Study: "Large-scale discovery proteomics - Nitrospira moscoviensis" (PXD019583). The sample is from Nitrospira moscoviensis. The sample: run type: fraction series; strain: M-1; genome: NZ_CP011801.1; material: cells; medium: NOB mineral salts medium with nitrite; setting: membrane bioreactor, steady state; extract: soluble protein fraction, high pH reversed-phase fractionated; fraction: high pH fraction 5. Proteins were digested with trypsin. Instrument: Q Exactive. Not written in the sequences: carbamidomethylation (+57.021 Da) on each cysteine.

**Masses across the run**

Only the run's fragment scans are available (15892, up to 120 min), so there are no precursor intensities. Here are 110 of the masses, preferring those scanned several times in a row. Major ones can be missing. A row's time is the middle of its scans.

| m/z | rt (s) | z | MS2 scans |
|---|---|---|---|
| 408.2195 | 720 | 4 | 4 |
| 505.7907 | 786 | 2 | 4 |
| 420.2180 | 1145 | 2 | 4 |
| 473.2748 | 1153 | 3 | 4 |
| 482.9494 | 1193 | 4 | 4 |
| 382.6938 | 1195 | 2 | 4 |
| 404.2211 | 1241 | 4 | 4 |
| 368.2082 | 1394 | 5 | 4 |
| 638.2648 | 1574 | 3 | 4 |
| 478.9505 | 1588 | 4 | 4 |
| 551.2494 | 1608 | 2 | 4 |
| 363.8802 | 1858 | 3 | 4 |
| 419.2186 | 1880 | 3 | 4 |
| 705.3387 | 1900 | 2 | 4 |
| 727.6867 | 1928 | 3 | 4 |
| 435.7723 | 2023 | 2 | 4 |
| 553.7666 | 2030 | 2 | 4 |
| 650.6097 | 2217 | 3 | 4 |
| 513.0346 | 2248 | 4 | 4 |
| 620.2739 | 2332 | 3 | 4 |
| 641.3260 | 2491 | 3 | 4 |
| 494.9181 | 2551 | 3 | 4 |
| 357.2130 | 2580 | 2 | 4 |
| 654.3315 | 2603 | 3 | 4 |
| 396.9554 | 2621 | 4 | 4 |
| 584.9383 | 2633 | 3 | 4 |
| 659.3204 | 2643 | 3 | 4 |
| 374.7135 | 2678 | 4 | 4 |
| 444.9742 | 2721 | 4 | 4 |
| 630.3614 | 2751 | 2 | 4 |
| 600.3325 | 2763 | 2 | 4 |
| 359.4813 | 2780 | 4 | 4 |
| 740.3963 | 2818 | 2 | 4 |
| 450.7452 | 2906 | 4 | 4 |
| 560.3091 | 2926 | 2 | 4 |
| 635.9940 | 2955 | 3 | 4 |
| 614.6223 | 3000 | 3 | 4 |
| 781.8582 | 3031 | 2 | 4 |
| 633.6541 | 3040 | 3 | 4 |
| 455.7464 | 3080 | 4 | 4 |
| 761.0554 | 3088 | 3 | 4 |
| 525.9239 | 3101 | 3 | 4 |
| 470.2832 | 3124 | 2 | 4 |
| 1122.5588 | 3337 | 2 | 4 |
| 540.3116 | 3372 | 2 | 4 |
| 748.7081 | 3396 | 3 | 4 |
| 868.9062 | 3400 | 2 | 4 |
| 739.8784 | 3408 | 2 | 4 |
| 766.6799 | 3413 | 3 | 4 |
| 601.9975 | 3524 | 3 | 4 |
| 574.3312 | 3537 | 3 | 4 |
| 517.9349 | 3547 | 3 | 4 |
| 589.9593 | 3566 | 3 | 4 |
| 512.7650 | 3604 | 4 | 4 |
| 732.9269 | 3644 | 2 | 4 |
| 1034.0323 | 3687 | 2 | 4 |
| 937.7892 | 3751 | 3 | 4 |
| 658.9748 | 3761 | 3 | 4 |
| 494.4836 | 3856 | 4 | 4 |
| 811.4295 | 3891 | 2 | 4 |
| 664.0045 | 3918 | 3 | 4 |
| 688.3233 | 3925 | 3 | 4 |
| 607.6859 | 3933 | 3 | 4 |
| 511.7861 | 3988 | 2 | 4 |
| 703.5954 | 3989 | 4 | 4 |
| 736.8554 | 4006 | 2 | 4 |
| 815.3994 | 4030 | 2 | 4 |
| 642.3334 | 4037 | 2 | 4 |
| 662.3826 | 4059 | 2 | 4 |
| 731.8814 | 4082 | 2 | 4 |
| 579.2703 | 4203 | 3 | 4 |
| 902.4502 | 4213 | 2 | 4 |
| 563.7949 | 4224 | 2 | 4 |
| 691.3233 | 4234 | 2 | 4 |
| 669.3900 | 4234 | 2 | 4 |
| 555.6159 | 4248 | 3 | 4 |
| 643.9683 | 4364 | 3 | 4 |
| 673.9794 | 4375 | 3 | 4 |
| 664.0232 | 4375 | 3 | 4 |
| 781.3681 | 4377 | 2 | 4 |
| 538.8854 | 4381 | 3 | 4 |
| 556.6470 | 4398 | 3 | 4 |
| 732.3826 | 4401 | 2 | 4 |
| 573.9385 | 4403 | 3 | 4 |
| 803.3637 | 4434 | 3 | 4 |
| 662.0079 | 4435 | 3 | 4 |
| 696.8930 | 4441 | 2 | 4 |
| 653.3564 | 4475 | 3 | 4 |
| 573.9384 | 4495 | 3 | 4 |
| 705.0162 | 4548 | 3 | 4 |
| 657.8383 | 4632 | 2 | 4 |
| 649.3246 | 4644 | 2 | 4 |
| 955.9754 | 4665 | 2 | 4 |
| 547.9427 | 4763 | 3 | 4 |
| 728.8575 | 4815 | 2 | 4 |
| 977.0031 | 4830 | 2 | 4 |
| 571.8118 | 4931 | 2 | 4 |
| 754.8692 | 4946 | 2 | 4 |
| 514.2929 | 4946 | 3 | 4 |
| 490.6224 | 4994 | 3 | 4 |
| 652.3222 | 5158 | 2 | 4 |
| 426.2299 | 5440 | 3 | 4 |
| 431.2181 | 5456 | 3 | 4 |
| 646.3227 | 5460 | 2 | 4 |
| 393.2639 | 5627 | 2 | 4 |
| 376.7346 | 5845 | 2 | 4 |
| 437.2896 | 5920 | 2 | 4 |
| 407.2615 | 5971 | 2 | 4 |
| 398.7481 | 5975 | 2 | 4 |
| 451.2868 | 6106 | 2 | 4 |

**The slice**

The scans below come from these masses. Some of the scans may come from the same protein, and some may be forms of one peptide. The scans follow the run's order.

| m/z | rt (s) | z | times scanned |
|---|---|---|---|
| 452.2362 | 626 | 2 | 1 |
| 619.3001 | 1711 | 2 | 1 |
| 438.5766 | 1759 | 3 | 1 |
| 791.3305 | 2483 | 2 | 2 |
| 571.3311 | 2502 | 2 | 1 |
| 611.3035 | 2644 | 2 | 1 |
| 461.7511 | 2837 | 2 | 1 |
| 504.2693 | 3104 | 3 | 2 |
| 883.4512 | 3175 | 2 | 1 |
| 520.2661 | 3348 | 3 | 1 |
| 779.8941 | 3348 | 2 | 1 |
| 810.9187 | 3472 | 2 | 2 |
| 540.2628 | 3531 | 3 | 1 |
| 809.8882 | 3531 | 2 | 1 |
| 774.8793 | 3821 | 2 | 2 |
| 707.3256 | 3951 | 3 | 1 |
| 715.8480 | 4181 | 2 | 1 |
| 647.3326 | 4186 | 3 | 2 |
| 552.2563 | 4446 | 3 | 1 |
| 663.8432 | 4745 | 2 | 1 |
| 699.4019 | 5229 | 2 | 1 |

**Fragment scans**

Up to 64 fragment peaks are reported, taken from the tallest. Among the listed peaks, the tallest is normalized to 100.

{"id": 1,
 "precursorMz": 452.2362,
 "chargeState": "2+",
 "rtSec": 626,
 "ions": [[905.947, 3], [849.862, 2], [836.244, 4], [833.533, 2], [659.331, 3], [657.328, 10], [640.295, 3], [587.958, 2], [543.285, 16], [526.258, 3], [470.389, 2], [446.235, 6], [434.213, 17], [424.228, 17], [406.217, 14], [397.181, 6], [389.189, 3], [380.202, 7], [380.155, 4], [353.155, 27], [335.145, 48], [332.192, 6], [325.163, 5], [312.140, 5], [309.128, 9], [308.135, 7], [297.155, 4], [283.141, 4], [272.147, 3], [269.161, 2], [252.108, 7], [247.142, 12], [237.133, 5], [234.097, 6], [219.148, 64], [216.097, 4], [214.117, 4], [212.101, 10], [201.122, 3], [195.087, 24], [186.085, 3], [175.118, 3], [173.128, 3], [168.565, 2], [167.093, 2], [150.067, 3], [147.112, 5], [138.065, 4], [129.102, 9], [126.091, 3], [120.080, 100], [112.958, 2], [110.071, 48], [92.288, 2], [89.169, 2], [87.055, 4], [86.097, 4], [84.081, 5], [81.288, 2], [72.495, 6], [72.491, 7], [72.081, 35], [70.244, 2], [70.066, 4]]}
Matched peaks:
- y1, 147.112
- y3, 332.192
- y4, 446.235
- y5, 543.285
- y5^2, 272.147
- y6, 657.328
- b2, 247.142
- y1-H2O, 129.102
- y5-NH3, 526.258
- y6-NH3, 640.295
- a2, 219.148
- int. NA, 186.085
- int. NP, 212.101
- int. VN, 214.117
- int. PNA, 283.141
- int. NPNA, 397.181
- immonium P, 70.066
- immonium V, 72.081
- immonium K-NH3, 84.081
- immonium N, 87.055
- immonium F, 120.080
Possible sequences:
  FVNPNANK (99%)
Protein: FeS cluster assembly protein (iscA, A0A0K2GJ83)

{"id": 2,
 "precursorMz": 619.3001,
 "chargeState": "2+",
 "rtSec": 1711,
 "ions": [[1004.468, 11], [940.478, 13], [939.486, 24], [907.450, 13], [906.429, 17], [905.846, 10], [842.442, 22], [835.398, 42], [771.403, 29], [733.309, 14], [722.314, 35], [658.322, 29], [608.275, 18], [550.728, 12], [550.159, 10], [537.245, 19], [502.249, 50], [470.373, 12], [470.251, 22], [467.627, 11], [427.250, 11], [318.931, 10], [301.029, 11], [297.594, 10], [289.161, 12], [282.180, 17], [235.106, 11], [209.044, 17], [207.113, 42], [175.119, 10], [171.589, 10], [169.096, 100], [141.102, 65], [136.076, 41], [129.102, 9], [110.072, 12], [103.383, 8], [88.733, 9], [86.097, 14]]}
Matched peaks:
- y1, 175.119
- y3, 289.161
- y5, 537.245
- y6, 608.275
- y7, 722.314
- y8, 835.398
- y9, 906.429
- y10^2, 502.249
- b2, 235.106
- y7-CH4SO, 658.322
- y8-CH4SO, 771.403
- y9-CH4SO, 842.442
- y10-CH4SO^2, 470.251
- a2, 207.113
- int. PAL, 282.180
- immonium L/I, 86.097
- immonium Y, 136.076
Possible sequences:
  YAPALNAM(ox)TGGR (99%)
Protein: Elongation factor G (fusA, A0A0K2GC98)

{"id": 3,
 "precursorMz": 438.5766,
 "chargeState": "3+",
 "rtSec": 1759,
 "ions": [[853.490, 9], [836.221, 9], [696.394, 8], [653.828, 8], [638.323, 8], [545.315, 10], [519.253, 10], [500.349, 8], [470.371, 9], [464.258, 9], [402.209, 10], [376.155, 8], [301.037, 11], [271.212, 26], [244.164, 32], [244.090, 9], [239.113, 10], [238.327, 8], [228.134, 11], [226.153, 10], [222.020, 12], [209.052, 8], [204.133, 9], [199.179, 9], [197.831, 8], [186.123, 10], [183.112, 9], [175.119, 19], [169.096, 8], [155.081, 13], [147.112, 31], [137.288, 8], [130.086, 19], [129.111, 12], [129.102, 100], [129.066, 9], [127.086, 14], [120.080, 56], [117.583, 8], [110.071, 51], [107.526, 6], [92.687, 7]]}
Matched peaks:
- y1, 147.112
- y2, 244.164
- y6, 696.394
- b5, 519.253
- y1-H2O, 129.102
- y1-NH3, 130.086
- y2-H2O, 226.153
- y4-H2O, 464.258
- int. GAD, 244.090
- immonium H, 110.071
- immonium F, 120.080
Possible sequences:
  KFGADVTLHTPK (90%)
Protein: Elongation factor G (fusA, A0A0K2GC98)

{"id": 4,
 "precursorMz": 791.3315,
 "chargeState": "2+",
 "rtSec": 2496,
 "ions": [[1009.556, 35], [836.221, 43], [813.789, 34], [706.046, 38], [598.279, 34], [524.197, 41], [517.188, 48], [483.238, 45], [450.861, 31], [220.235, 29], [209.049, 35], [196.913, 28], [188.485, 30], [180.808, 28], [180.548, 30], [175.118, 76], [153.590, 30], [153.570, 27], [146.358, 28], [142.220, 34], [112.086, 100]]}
Matched peaks: no ion series assigned
Possible sequences: unknown

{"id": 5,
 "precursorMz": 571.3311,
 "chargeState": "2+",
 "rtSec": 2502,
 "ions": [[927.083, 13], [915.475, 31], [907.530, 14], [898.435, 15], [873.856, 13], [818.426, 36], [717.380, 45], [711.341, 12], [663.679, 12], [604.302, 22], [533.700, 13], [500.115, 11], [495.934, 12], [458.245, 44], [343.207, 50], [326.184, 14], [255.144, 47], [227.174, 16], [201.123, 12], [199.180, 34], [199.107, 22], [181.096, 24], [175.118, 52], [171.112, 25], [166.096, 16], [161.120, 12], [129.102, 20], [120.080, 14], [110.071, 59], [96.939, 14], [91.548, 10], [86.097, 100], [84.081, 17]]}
Matched peaks:
- y1, 175.118
- y5, 604.302
- y6, 717.380
- y7, 818.426
- y8, 915.475
- y8^2, 458.245
- b2, 227.174
- a2, 199.180
- int. PT-CO, 171.112
- int. PT-H2O, 181.096
- int. PT, 199.107
- immonium L/I, 86.097
Possible sequences:
  LLPTIEQTAR (99%)
Protein: Putative isochorismatase family protein YaaI (yaaI, A0A0K2G7Y3)

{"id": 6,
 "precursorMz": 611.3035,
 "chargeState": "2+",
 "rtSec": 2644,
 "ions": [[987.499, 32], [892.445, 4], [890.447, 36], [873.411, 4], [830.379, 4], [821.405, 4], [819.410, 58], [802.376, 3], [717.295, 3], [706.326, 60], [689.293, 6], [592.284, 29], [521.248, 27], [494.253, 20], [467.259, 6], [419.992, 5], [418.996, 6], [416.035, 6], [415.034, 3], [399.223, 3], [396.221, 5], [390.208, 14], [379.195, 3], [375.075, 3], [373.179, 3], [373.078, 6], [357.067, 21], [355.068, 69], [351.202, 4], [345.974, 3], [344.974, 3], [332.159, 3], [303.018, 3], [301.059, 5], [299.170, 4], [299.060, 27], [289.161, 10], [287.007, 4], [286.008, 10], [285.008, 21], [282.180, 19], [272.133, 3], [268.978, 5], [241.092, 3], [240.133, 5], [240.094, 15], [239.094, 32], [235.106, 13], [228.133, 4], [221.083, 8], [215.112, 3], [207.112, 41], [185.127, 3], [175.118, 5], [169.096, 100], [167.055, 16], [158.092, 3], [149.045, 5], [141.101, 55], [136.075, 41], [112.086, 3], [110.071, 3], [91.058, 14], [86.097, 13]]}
Compared with scan 2, the neutral mass is about 15.99 Da lighter. Recurring here: that scan's b2, y1 and y3. Shifted by that mass: scan 2's y5 to 521.248, y6 to 592.284, y7 to 706.326, y8 to 819.410, y9 to 890.447.
Matched peaks:
- y1, 175.118
- y3, 289.161
- y4, 390.208
- y5, 521.248
- y6, 592.284
- y7, 706.326
- y8, 819.410
- y9, 890.447
- y10, 987.499
- y10^2, 494.253
- b2, 235.106
- b3, 332.159
- y1-NH3, 158.092
- y2-NH3, 215.112
- y3-NH3, 272.133
- y4-NH3, 373.179
- a2, 207.112
- int. AP-CO, 141.101
- int. AP, 169.096
- int. AL, 185.127
- int. LN, 228.133
- int. APA, 240.133
- int. PAL, 282.180
- int. ALN, 299.170
- int. PALN, 396.221
- int. PALNA, 467.259
- immonium L/I, 86.097
- immonium R-NH3, 112.086
- immonium Y, 136.075
Possible sequences:
  YAPALNAMTGGR (99%)
Protein: Elongation factor G (fusA, A0A0K2GC98)

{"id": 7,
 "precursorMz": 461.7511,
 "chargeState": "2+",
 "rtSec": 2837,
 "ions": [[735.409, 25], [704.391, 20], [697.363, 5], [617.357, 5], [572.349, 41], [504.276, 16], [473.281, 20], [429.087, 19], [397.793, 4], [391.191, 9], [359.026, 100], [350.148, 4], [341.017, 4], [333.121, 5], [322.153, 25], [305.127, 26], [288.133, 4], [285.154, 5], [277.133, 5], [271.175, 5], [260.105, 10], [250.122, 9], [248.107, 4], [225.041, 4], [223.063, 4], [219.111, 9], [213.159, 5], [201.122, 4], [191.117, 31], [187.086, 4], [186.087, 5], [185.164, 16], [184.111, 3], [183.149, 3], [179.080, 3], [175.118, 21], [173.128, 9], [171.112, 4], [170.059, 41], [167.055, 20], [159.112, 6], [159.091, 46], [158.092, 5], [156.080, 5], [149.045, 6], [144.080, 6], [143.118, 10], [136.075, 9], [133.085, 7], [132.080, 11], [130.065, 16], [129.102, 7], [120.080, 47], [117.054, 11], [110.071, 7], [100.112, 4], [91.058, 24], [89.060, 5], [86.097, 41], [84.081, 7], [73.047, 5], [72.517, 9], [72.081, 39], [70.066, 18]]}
Matched peaks:
- y1, 175.118
- y3, 391.191
- y4, 504.276
- y5, 617.357
- y6, 704.391
- b2, 219.111
- y1-NH3, 158.092
- b3-H2O, 288.133
- a2, 191.117
- immonium L/I, 86.097
- immonium F, 120.080
Possible sequences:
  AFSILSER (90%)
  WYVGQLR at M+1 (5%)
Different peptides fit this precursor.
Protein: Putative Dimethylargininase (NITMOv2_0477, A0A0K2G7J1)

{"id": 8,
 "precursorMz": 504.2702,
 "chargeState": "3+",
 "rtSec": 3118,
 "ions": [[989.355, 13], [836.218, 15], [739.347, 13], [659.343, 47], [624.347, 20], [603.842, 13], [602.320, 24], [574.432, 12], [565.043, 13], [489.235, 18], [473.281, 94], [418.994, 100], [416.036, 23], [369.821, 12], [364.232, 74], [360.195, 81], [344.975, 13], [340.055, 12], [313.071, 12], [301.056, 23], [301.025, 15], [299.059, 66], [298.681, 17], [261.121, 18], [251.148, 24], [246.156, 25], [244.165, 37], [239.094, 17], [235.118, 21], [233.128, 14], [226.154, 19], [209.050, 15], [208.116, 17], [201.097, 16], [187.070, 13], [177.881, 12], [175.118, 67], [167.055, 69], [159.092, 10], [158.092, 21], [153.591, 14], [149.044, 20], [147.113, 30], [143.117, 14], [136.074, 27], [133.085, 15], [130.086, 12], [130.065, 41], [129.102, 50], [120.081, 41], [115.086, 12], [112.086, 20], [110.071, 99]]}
Matched peaks:
- y1, 175.118
- y2, 246.156
- y3, 360.195
- y4, 473.281
- y5, 602.320
- y6, 659.343
- b3, 364.232
- b5, 624.347
- y1-NH3, 158.092
- int. PYLD, 489.235
- immonium H, 110.071
- immonium R-NH3, 112.086
- immonium Y, 136.074
Possible sequences:
  LLHPYLDGELNAR (99%)
Protein: Putative zinc-finger domain-containing protein (NITMOv2_3034, A0A0K2GF19)

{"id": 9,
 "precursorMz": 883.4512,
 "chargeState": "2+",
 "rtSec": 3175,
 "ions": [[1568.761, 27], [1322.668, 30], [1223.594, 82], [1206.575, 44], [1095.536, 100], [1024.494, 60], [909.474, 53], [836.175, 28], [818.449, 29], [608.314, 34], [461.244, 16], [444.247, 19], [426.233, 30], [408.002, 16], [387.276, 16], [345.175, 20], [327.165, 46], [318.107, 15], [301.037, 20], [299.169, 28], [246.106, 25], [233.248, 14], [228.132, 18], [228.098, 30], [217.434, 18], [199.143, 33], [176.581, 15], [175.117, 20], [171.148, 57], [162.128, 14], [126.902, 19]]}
Matched peaks:
- y1, 175.117
- y4, 461.244
- y5, 608.314
- y8, 909.474
- y9, 1024.494
- y10, 1095.536
- y11, 1223.594
- y12, 1322.668
- b2, 199.143
- b5, 444.247
- y11-NH3, 1206.575
- b5-H2O, 426.233
- a2, 171.148
- int. SGT-H2O, 228.098
- int. VQ, 228.132
- int. SGT, 246.106
- int. VQA, 299.169
- int. VSGT, 345.175
Possible sequences:
  VVSGTVQADTTVFNATR (99%)
Protein: Elongation factor G (fusA, A0A0K2GC98)

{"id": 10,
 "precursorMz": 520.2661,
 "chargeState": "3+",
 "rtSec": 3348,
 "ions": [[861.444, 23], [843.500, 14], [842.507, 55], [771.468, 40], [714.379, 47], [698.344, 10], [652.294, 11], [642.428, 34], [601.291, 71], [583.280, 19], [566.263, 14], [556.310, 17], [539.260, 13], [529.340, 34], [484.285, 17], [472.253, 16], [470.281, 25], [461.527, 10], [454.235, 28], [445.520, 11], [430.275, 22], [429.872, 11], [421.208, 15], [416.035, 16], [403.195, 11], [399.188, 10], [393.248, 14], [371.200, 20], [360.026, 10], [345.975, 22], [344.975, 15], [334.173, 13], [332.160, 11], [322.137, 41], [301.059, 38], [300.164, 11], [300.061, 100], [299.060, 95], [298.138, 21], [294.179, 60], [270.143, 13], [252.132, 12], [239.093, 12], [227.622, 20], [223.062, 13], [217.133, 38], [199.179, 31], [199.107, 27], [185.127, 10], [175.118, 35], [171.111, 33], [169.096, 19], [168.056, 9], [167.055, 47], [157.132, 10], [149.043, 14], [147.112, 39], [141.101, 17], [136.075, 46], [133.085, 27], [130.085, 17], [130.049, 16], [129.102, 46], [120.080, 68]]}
Matched peaks:
- y1, 147.112
- y2, 294.179
- y3, 393.248
- y4, 556.310
- y6, 714.379
- y7, 861.444
- b3, 300.164
- b4, 371.200
- b5, 472.253
- b6, 601.291
- b7, 698.344
- y1-H2O, 129.102
- y1-NH3, 130.085
- y4-NH3^2, 270.143
- b2-NH3, 169.096
- b5-H2O, 454.235
- b5-H2O^2, 227.622
- b6-H2O, 583.280
- int. SAY, 322.137
- int. PFS, 332.160
- int. AYV, 334.173
- int. ATEP, 399.188
- int. PFSA, 403.195
- int. SAYV, 421.208
- int. PFSAY, 566.263
- immonium F, 120.080
- immonium Y, 136.075
Possible sequences:
  KGNATEPFSAYVFK (99%)
Protein: Elongation factor G (fusA, A0A0K2GC98)

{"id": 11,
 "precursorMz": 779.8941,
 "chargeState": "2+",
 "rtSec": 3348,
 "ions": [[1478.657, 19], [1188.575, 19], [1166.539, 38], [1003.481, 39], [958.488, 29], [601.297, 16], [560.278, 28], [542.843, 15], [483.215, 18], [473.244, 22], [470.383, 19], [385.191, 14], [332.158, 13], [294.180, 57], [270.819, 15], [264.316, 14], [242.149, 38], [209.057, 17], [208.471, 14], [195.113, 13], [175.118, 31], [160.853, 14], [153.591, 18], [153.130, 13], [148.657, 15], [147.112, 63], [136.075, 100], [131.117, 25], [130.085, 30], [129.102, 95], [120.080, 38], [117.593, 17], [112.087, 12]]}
The same neutral mass as scan 10, in a different charge state and at about the same time. Recurring here: that scan's b6, y1 and y2.
Matched peaks:
- y1, 147.112
- y2, 294.180
- y8, 958.488
- y10, 1188.575
- b6, 601.297
- b10, 1003.481
- b11, 1166.539
- y1-H2O, 129.102
- y1-NH3, 130.085
- int. PFS, 332.158
- immonium F, 120.080
- immonium Y, 136.075
Possible sequences:
  KGNATEPFSAYVFK (90%)
Protein: Elongation factor G (fusA, A0A0K2GC98)

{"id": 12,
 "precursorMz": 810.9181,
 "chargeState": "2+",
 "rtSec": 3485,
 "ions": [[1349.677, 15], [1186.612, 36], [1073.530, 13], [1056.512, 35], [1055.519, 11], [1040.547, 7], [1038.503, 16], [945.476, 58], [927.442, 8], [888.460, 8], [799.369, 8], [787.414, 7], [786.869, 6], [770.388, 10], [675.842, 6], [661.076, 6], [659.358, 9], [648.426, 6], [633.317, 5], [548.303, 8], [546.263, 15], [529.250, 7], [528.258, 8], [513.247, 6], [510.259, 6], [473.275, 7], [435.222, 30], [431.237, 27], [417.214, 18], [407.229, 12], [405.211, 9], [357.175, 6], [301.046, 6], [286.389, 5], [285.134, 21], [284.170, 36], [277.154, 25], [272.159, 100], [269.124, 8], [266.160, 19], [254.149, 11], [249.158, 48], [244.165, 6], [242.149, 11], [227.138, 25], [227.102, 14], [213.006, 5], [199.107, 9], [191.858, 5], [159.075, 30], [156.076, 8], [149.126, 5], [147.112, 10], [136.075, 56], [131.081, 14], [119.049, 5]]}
Matched peaks:
- y1, 147.112
- y2, 284.170
- y3, 431.237
- y4, 546.263
- y6, 787.414
- y7, 888.460
- y8, 945.476
- y9, 1073.530
- y10, 1186.612
- y11, 1349.677
- b2, 159.075
- b3, 272.159
- b4, 435.222
- b5, 548.303
- y2-H2O, 266.160
- y4-H2O, 528.258
- y6-NH3, 770.388
- y9-H2O, 1055.519
- y9-NH3, 1056.512
- b3-H2O, 254.149
- b4-H2O, 417.214
- a2, 131.081
- a3, 244.165
- a4, 407.229
- int. LQ, 242.149
- int. IY-CO, 249.158
- int. IY, 277.154
- int. FH, 285.134
- int. QLD, 357.175
- int. YLQ, 405.211
- immonium Y, 136.075
Possible sequences:
  SAIYLQGTQLDFHK (99%)
Protein: FeS cluster assembly protein (iscA, A0A0K2GJ83)

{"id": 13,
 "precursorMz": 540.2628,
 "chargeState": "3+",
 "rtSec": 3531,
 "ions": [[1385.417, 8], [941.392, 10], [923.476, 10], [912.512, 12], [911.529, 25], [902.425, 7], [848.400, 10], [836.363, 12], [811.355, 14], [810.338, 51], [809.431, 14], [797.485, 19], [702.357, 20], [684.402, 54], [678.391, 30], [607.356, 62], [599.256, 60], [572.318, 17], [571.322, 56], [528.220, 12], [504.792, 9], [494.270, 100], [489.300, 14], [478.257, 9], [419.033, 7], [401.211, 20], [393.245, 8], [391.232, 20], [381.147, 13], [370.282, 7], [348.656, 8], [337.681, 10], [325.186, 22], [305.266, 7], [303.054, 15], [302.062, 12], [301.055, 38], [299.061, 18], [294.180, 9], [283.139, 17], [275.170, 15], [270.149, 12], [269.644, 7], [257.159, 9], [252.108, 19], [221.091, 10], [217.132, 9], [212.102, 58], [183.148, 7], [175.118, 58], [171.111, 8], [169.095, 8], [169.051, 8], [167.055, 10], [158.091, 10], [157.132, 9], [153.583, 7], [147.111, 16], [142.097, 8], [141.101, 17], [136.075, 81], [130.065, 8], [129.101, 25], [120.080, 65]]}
Matched peaks:
- y1, 175.118
- y4, 494.270
- y5, 607.356
- y6, 678.391
- y7, 809.431
- y8, 923.476
- b2, 252.108
- b3, 381.147
- b4, 528.220
- b5, 599.256
- b6^2, 348.656
- b8, 941.392
- y1-NH3, 158.091
- y2-NH3, 257.159
- int. LG, 171.111
- int. PN, 212.102
- int. GY, 221.091
- immonium F, 120.080
- immonium Y, 136.075
Possible sequences:
  HNEFAPNMALGYVR (99%)
Protein: Porin (NITMOv2_4596, A0A0K2GJ45)
Probably co-isolated: APNLLGLPER/2 at m/z 540.31, with b2 169.095, b3 283.139, y3 401.211, y5 571.322, y6 684.402, y7 797.485, y8 911.529

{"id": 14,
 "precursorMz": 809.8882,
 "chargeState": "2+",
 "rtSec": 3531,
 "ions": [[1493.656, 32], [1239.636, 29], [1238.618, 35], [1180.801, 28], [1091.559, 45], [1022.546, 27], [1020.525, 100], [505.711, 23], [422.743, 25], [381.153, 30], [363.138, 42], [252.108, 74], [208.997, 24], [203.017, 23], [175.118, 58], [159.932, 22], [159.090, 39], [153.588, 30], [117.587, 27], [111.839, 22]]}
Same neutral mass as scan 13, at another charge and at about the same time. Recurring here: scan 13's b2, b3 and y1.
Matched peaks:
- y1, 175.118
- y9, 1020.525
- y10, 1091.559
- y11, 1238.618
- b2, 252.108
- b3, 381.153
- b3-H2O, 363.138
Possible sequences:
  HNEFAPNMALGYVR (90%)
Protein: Porin (NITMOv2_4596, A0A0K2GJ45)

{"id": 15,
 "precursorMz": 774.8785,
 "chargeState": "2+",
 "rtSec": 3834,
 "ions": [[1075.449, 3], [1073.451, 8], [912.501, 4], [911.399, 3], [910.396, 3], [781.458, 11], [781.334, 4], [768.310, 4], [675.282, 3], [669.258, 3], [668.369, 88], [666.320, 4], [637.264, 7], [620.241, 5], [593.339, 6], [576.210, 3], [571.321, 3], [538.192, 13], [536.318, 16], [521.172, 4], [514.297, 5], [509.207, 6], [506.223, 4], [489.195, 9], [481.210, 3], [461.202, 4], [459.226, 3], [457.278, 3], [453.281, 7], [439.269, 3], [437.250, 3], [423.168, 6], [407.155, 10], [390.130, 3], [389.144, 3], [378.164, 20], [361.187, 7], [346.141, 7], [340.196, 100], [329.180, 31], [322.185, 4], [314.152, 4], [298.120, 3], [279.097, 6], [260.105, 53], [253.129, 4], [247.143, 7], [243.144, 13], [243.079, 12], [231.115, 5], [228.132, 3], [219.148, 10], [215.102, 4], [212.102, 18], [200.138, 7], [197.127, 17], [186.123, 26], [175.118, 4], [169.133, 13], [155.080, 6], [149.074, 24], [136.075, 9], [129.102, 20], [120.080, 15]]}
Matched peaks:
- y4, 329.180
- y5, 457.278
- y6, 514.297
- y7, 571.321
- y8, 668.369
- y9, 781.458
- y10, 912.501
- b2, 260.105
- b3, 423.168
- b4, 538.192
- b5, 637.264
- b6, 768.310
- b2-NH3, 243.079
- b4-NH3, 521.172
- b5-NH3, 620.241
- b10-NH3, 1075.449
- int. PGG, 212.102
- int. GGK, 243.144
- int. PGGK, 340.196
- int. DVM, 346.141
- int. YDV, 378.164
- int. QYD, 407.155
- int. PGGKP, 437.250
- int. DVMI, 459.226
- int. QYDV, 506.223
- int. YDVM, 509.207
- int. PGGKPV, 536.318
- immonium Y, 136.075
Possible sequences:
  MQYDVMIPGGKPVGG (99%)
Protein: Uncharacterized protein (NITMOv2_4475, A0A0K2GIZ3)

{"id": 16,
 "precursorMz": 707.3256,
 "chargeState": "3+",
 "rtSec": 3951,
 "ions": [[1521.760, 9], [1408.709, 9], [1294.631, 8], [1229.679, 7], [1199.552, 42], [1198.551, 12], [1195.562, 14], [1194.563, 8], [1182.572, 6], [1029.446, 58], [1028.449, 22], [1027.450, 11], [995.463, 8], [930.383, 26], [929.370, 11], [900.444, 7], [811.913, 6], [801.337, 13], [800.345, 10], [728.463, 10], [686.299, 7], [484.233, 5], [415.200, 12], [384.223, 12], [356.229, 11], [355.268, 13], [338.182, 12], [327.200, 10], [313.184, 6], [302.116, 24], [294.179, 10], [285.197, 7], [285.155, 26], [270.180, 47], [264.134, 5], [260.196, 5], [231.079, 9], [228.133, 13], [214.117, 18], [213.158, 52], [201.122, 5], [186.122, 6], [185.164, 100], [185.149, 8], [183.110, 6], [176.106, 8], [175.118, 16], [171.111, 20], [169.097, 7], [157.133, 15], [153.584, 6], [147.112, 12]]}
Matched peaks:
- y1, 147.112
- y2, 294.179
- y8, 930.383
- y9, 1029.446
- b2, 171.111
- b3, 270.180
Possible sequences:
  VAVYDGSYHVVDSSEMSFK (90%)
Protein: Elongation factor G (fusA, A0A0K2GC98)

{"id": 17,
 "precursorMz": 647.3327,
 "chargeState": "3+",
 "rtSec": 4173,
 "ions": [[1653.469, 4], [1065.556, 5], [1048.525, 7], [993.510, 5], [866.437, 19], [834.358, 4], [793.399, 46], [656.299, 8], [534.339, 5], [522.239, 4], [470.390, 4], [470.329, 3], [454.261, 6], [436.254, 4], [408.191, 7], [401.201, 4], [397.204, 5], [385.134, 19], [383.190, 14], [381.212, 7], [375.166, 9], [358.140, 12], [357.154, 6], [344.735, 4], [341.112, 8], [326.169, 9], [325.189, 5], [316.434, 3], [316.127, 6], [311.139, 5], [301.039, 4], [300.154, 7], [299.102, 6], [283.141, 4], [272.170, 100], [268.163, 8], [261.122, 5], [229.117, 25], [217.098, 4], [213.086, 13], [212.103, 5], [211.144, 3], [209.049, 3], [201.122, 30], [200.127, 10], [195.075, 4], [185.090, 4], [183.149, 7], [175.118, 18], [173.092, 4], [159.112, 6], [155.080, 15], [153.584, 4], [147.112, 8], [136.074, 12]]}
Matched peaks:
- y1, 175.118
- y2, 272.170
- y6, 656.299
- y8, 866.437
- b2, 212.103
- b3, 375.166
- b4, 522.239
- b2-NH3, 195.075
- b3-H2O, 357.154
- b3-NH3, 358.140
- int. LPG, 268.163
- int. PDL, 326.169
- int. LPGD, 383.190
- int. PGDD, 385.134
- int. PYF, 408.191
- immonium Y, 136.074
Possible sequences:
  NPYFVPDLKPLPGDDPR (90%)
Protein: Uncharacterized protein (NITMOv2_1240, A0A0K2G9N9)

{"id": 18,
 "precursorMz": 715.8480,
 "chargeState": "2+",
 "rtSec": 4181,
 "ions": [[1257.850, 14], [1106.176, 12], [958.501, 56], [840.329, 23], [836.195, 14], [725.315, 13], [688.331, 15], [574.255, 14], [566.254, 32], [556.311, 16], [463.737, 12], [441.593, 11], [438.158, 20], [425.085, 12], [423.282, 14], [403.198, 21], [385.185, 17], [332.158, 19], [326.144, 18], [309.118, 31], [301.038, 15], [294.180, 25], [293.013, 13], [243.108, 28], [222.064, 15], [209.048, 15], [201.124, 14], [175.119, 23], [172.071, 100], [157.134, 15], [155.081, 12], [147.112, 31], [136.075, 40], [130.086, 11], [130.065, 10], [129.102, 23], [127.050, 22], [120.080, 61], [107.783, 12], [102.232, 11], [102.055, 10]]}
Relative to scan 11, this peptide measures about 128.09 Da lighter. Recurring here: that scan's y1, y2 and y8.
Matched peaks:
- y1, 147.112
- y2, 294.180
- y4, 556.311
- y8, 958.501
- b2, 172.071
- b3, 243.108
- y1-H2O, 129.102
- y1-NH3, 130.086
- b4-H2O, 326.144
- int. PFS, 332.158
- int. PFSA, 403.198
- immonium E, 102.055
- immonium F, 120.080
- immonium Y, 136.075
Possible sequences:
  GNATEPFSAYVFK (99%)
Protein: Elongation factor G (fusA, A0A0K2GC98)

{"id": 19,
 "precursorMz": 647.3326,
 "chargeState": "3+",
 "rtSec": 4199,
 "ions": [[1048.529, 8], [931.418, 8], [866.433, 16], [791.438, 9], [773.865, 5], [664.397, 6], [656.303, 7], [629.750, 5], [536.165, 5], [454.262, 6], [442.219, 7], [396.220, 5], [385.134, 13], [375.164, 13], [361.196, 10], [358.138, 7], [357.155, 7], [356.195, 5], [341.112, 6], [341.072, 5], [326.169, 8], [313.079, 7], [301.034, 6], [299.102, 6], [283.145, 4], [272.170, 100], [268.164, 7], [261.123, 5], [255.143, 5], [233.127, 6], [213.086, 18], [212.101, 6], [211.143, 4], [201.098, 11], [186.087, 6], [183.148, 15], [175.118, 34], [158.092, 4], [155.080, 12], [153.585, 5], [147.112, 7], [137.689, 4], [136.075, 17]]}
Same precursor as scan 17 and at about the same time. Shared peaks include that scan's b2, b3, y1, y2, y6 and y8.
Matched peaks:
- y1, 175.118
- y2, 272.170
- y6, 656.303
- y8, 866.433
- b2, 212.101
- b3, 375.164
- y1-NH3, 158.092
- y2-NH3, 255.143
- b3-H2O, 357.155
- b3-NH3, 358.138
- int. PG, 155.080
- int. PL-CO, 183.148
- int. PL, 211.143
- int. PD, 213.086
- int. PY-CO, 233.127
- int. PY, 261.123
- int. LPG, 268.164
- int. PDL, 326.169
- int. PGDD, 385.134
- int. PDLK, 454.262
- int. PDLKPL, 664.397
- immonium Y, 136.075
Possible sequences:
  NPYFVPDLKPLPGDDPR (90%)
Protein: Uncharacterized protein (NITMOv2_1240, A0A0K2G9N9)

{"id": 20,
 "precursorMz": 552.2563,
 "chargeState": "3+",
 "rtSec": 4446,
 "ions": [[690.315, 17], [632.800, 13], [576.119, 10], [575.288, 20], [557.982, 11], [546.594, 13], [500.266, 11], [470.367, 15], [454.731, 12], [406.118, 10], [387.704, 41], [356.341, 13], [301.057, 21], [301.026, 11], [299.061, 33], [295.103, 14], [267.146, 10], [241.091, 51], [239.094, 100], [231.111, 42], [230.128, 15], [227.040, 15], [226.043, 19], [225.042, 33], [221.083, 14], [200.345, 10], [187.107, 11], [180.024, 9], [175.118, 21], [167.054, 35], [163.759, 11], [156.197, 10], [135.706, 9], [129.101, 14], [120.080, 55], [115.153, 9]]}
Matched peaks:
- y1, 175.118
- y5^2, 387.704
- y8^2, 575.288
- y9^2, 632.800
- y10^2, 690.315
- y3-NH3, 500.266
- immonium F, 120.080
Possible sequences:
  QFDDFLDQEWRR (90%)
Protein: diguanylate cyclase (NITMOv2_1123, A0A0K2G9L9)

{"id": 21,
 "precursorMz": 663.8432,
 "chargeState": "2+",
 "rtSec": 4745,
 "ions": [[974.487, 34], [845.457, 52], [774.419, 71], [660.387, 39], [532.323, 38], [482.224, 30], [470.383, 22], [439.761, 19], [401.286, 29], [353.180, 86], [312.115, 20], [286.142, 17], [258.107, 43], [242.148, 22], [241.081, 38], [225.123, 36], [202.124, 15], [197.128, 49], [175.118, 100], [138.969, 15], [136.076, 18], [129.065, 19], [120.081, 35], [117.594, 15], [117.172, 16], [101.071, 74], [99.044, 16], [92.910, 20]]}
Matched peaks:
- y1, 175.118
- y3, 401.286
- y4, 532.323
- y5, 660.387
- y6, 774.419
- y7, 845.457
- b2, 225.123
- b3, 353.180
- b4, 482.224
- a2, 197.128
- int. LQ, 242.148
- int. QE, 258.107
- immonium Q, 101.071
Possible sequences:
  (pyro)-QLQEANQMLLR (99%)
Protein: diguanylate cyclase (NITMOv2_1123, A0A0K2G9L9)

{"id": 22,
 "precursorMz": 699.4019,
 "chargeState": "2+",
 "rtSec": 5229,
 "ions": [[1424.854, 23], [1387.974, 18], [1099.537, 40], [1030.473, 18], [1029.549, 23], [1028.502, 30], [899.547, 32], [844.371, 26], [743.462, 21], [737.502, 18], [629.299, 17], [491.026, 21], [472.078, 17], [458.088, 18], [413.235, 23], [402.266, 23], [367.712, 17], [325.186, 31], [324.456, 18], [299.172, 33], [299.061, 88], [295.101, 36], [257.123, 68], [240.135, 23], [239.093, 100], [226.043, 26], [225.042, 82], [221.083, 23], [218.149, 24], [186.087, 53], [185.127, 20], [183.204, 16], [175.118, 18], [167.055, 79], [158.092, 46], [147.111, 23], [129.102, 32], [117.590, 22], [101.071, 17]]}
Matched peaks:
- y1, 147.111
- y2, 218.149
- y4, 402.266
- y7, 743.462
- y9, 899.547
- b2, 186.087
- b3, 257.123
- y1-H2O, 129.102
- a1, 101.071
- a2, 158.092
- int. LLDA, 413.235
Possible sequences:
  QGALEGVLLDAIAK (99%)
Protein: Probable DNA ligase (lig, A0A0K2GHU0)

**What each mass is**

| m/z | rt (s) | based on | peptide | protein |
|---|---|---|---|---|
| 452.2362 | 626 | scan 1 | FVNPNANK | iscA |
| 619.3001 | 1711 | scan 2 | YAPALNAM(ox)TGGR | fusA |
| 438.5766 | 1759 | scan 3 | KFGADVTLHTPK | fusA |
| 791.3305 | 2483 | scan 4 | not assigned | - |
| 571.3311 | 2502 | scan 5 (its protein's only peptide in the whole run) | LLPTIEQTAR | yaaI (rests on one peptide) |
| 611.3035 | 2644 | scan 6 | YAPALNAMTGGR | fusA |
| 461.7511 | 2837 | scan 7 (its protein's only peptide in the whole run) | AFSILSER | Putative Dimethylargininase (A0A0K2G7J1) (rests on one peptide) |
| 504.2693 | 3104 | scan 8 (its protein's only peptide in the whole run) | LLHPYLDGELNAR | Putative zinc-finger domain-containing protein (A0A0K2GF19) (rests on one peptide) |
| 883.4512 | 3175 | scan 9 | VVSGTVQADTTVFNATR | fusA |
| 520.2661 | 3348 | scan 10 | KGNATEPFSAYVFK | fusA |
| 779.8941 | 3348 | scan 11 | KGNATEPFSAYVFK | fusA |
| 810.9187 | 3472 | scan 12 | SAIYLQGTQLDFHK | iscA |
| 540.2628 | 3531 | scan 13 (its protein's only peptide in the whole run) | HNEFAPNMALGYVR | Porin (A0A0K2GJ45) (rests on one peptide) |
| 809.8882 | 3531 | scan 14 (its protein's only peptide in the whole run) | HNEFAPNMALGYVR | Porin (A0A0K2GJ45) (rests on one peptide) |
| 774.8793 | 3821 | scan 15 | MQYDVMIPGGKPVGG | Uncharacterized protein (A0A0K2GIZ3) |
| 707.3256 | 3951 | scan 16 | VAVYDGSYHVVDSSEMSFK | fusA |
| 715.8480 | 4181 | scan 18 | GNATEPFSAYVFK | fusA |
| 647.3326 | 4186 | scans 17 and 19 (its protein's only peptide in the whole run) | NPYFVPDLKPLPGDDPR | Uncharacterized protein (A0A0K2G9N9) (rests on one peptide) |
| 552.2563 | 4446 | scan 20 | QFDDFLDQEWRR | diguanylate cyclase (A0A0K2G9L9) |
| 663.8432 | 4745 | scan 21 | (pyro)-QLQEANQMLLR | diguanylate cyclase (A0A0K2G9L9) |
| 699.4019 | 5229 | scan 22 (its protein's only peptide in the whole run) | QGALEGVLLDAIAK | lig (rests on one peptide) |

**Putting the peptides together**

- Scans 1 and 12: 2 peptides of FeS cluster assembly protein (iscA, A0A0K2GJ83). These scans cover residues 79-92 and 101-108 of its 118 residues.
- Scans 2, 3, 6, 9, 10, 11, 16 and 18: 6 peptides of Elongation factor G (fusA, A0A0K2GC98). These scans cover residues 302-315, 330-346, 468-479, 564-582 and 654-665 of its 700 residues.
- Scans 20 and 21: 2 peptides of diguanylate cyclase (NITMOv2_1123, A0A0K2G9L9). These scans cover residues 148-158 and 173-184 of its 334 residues.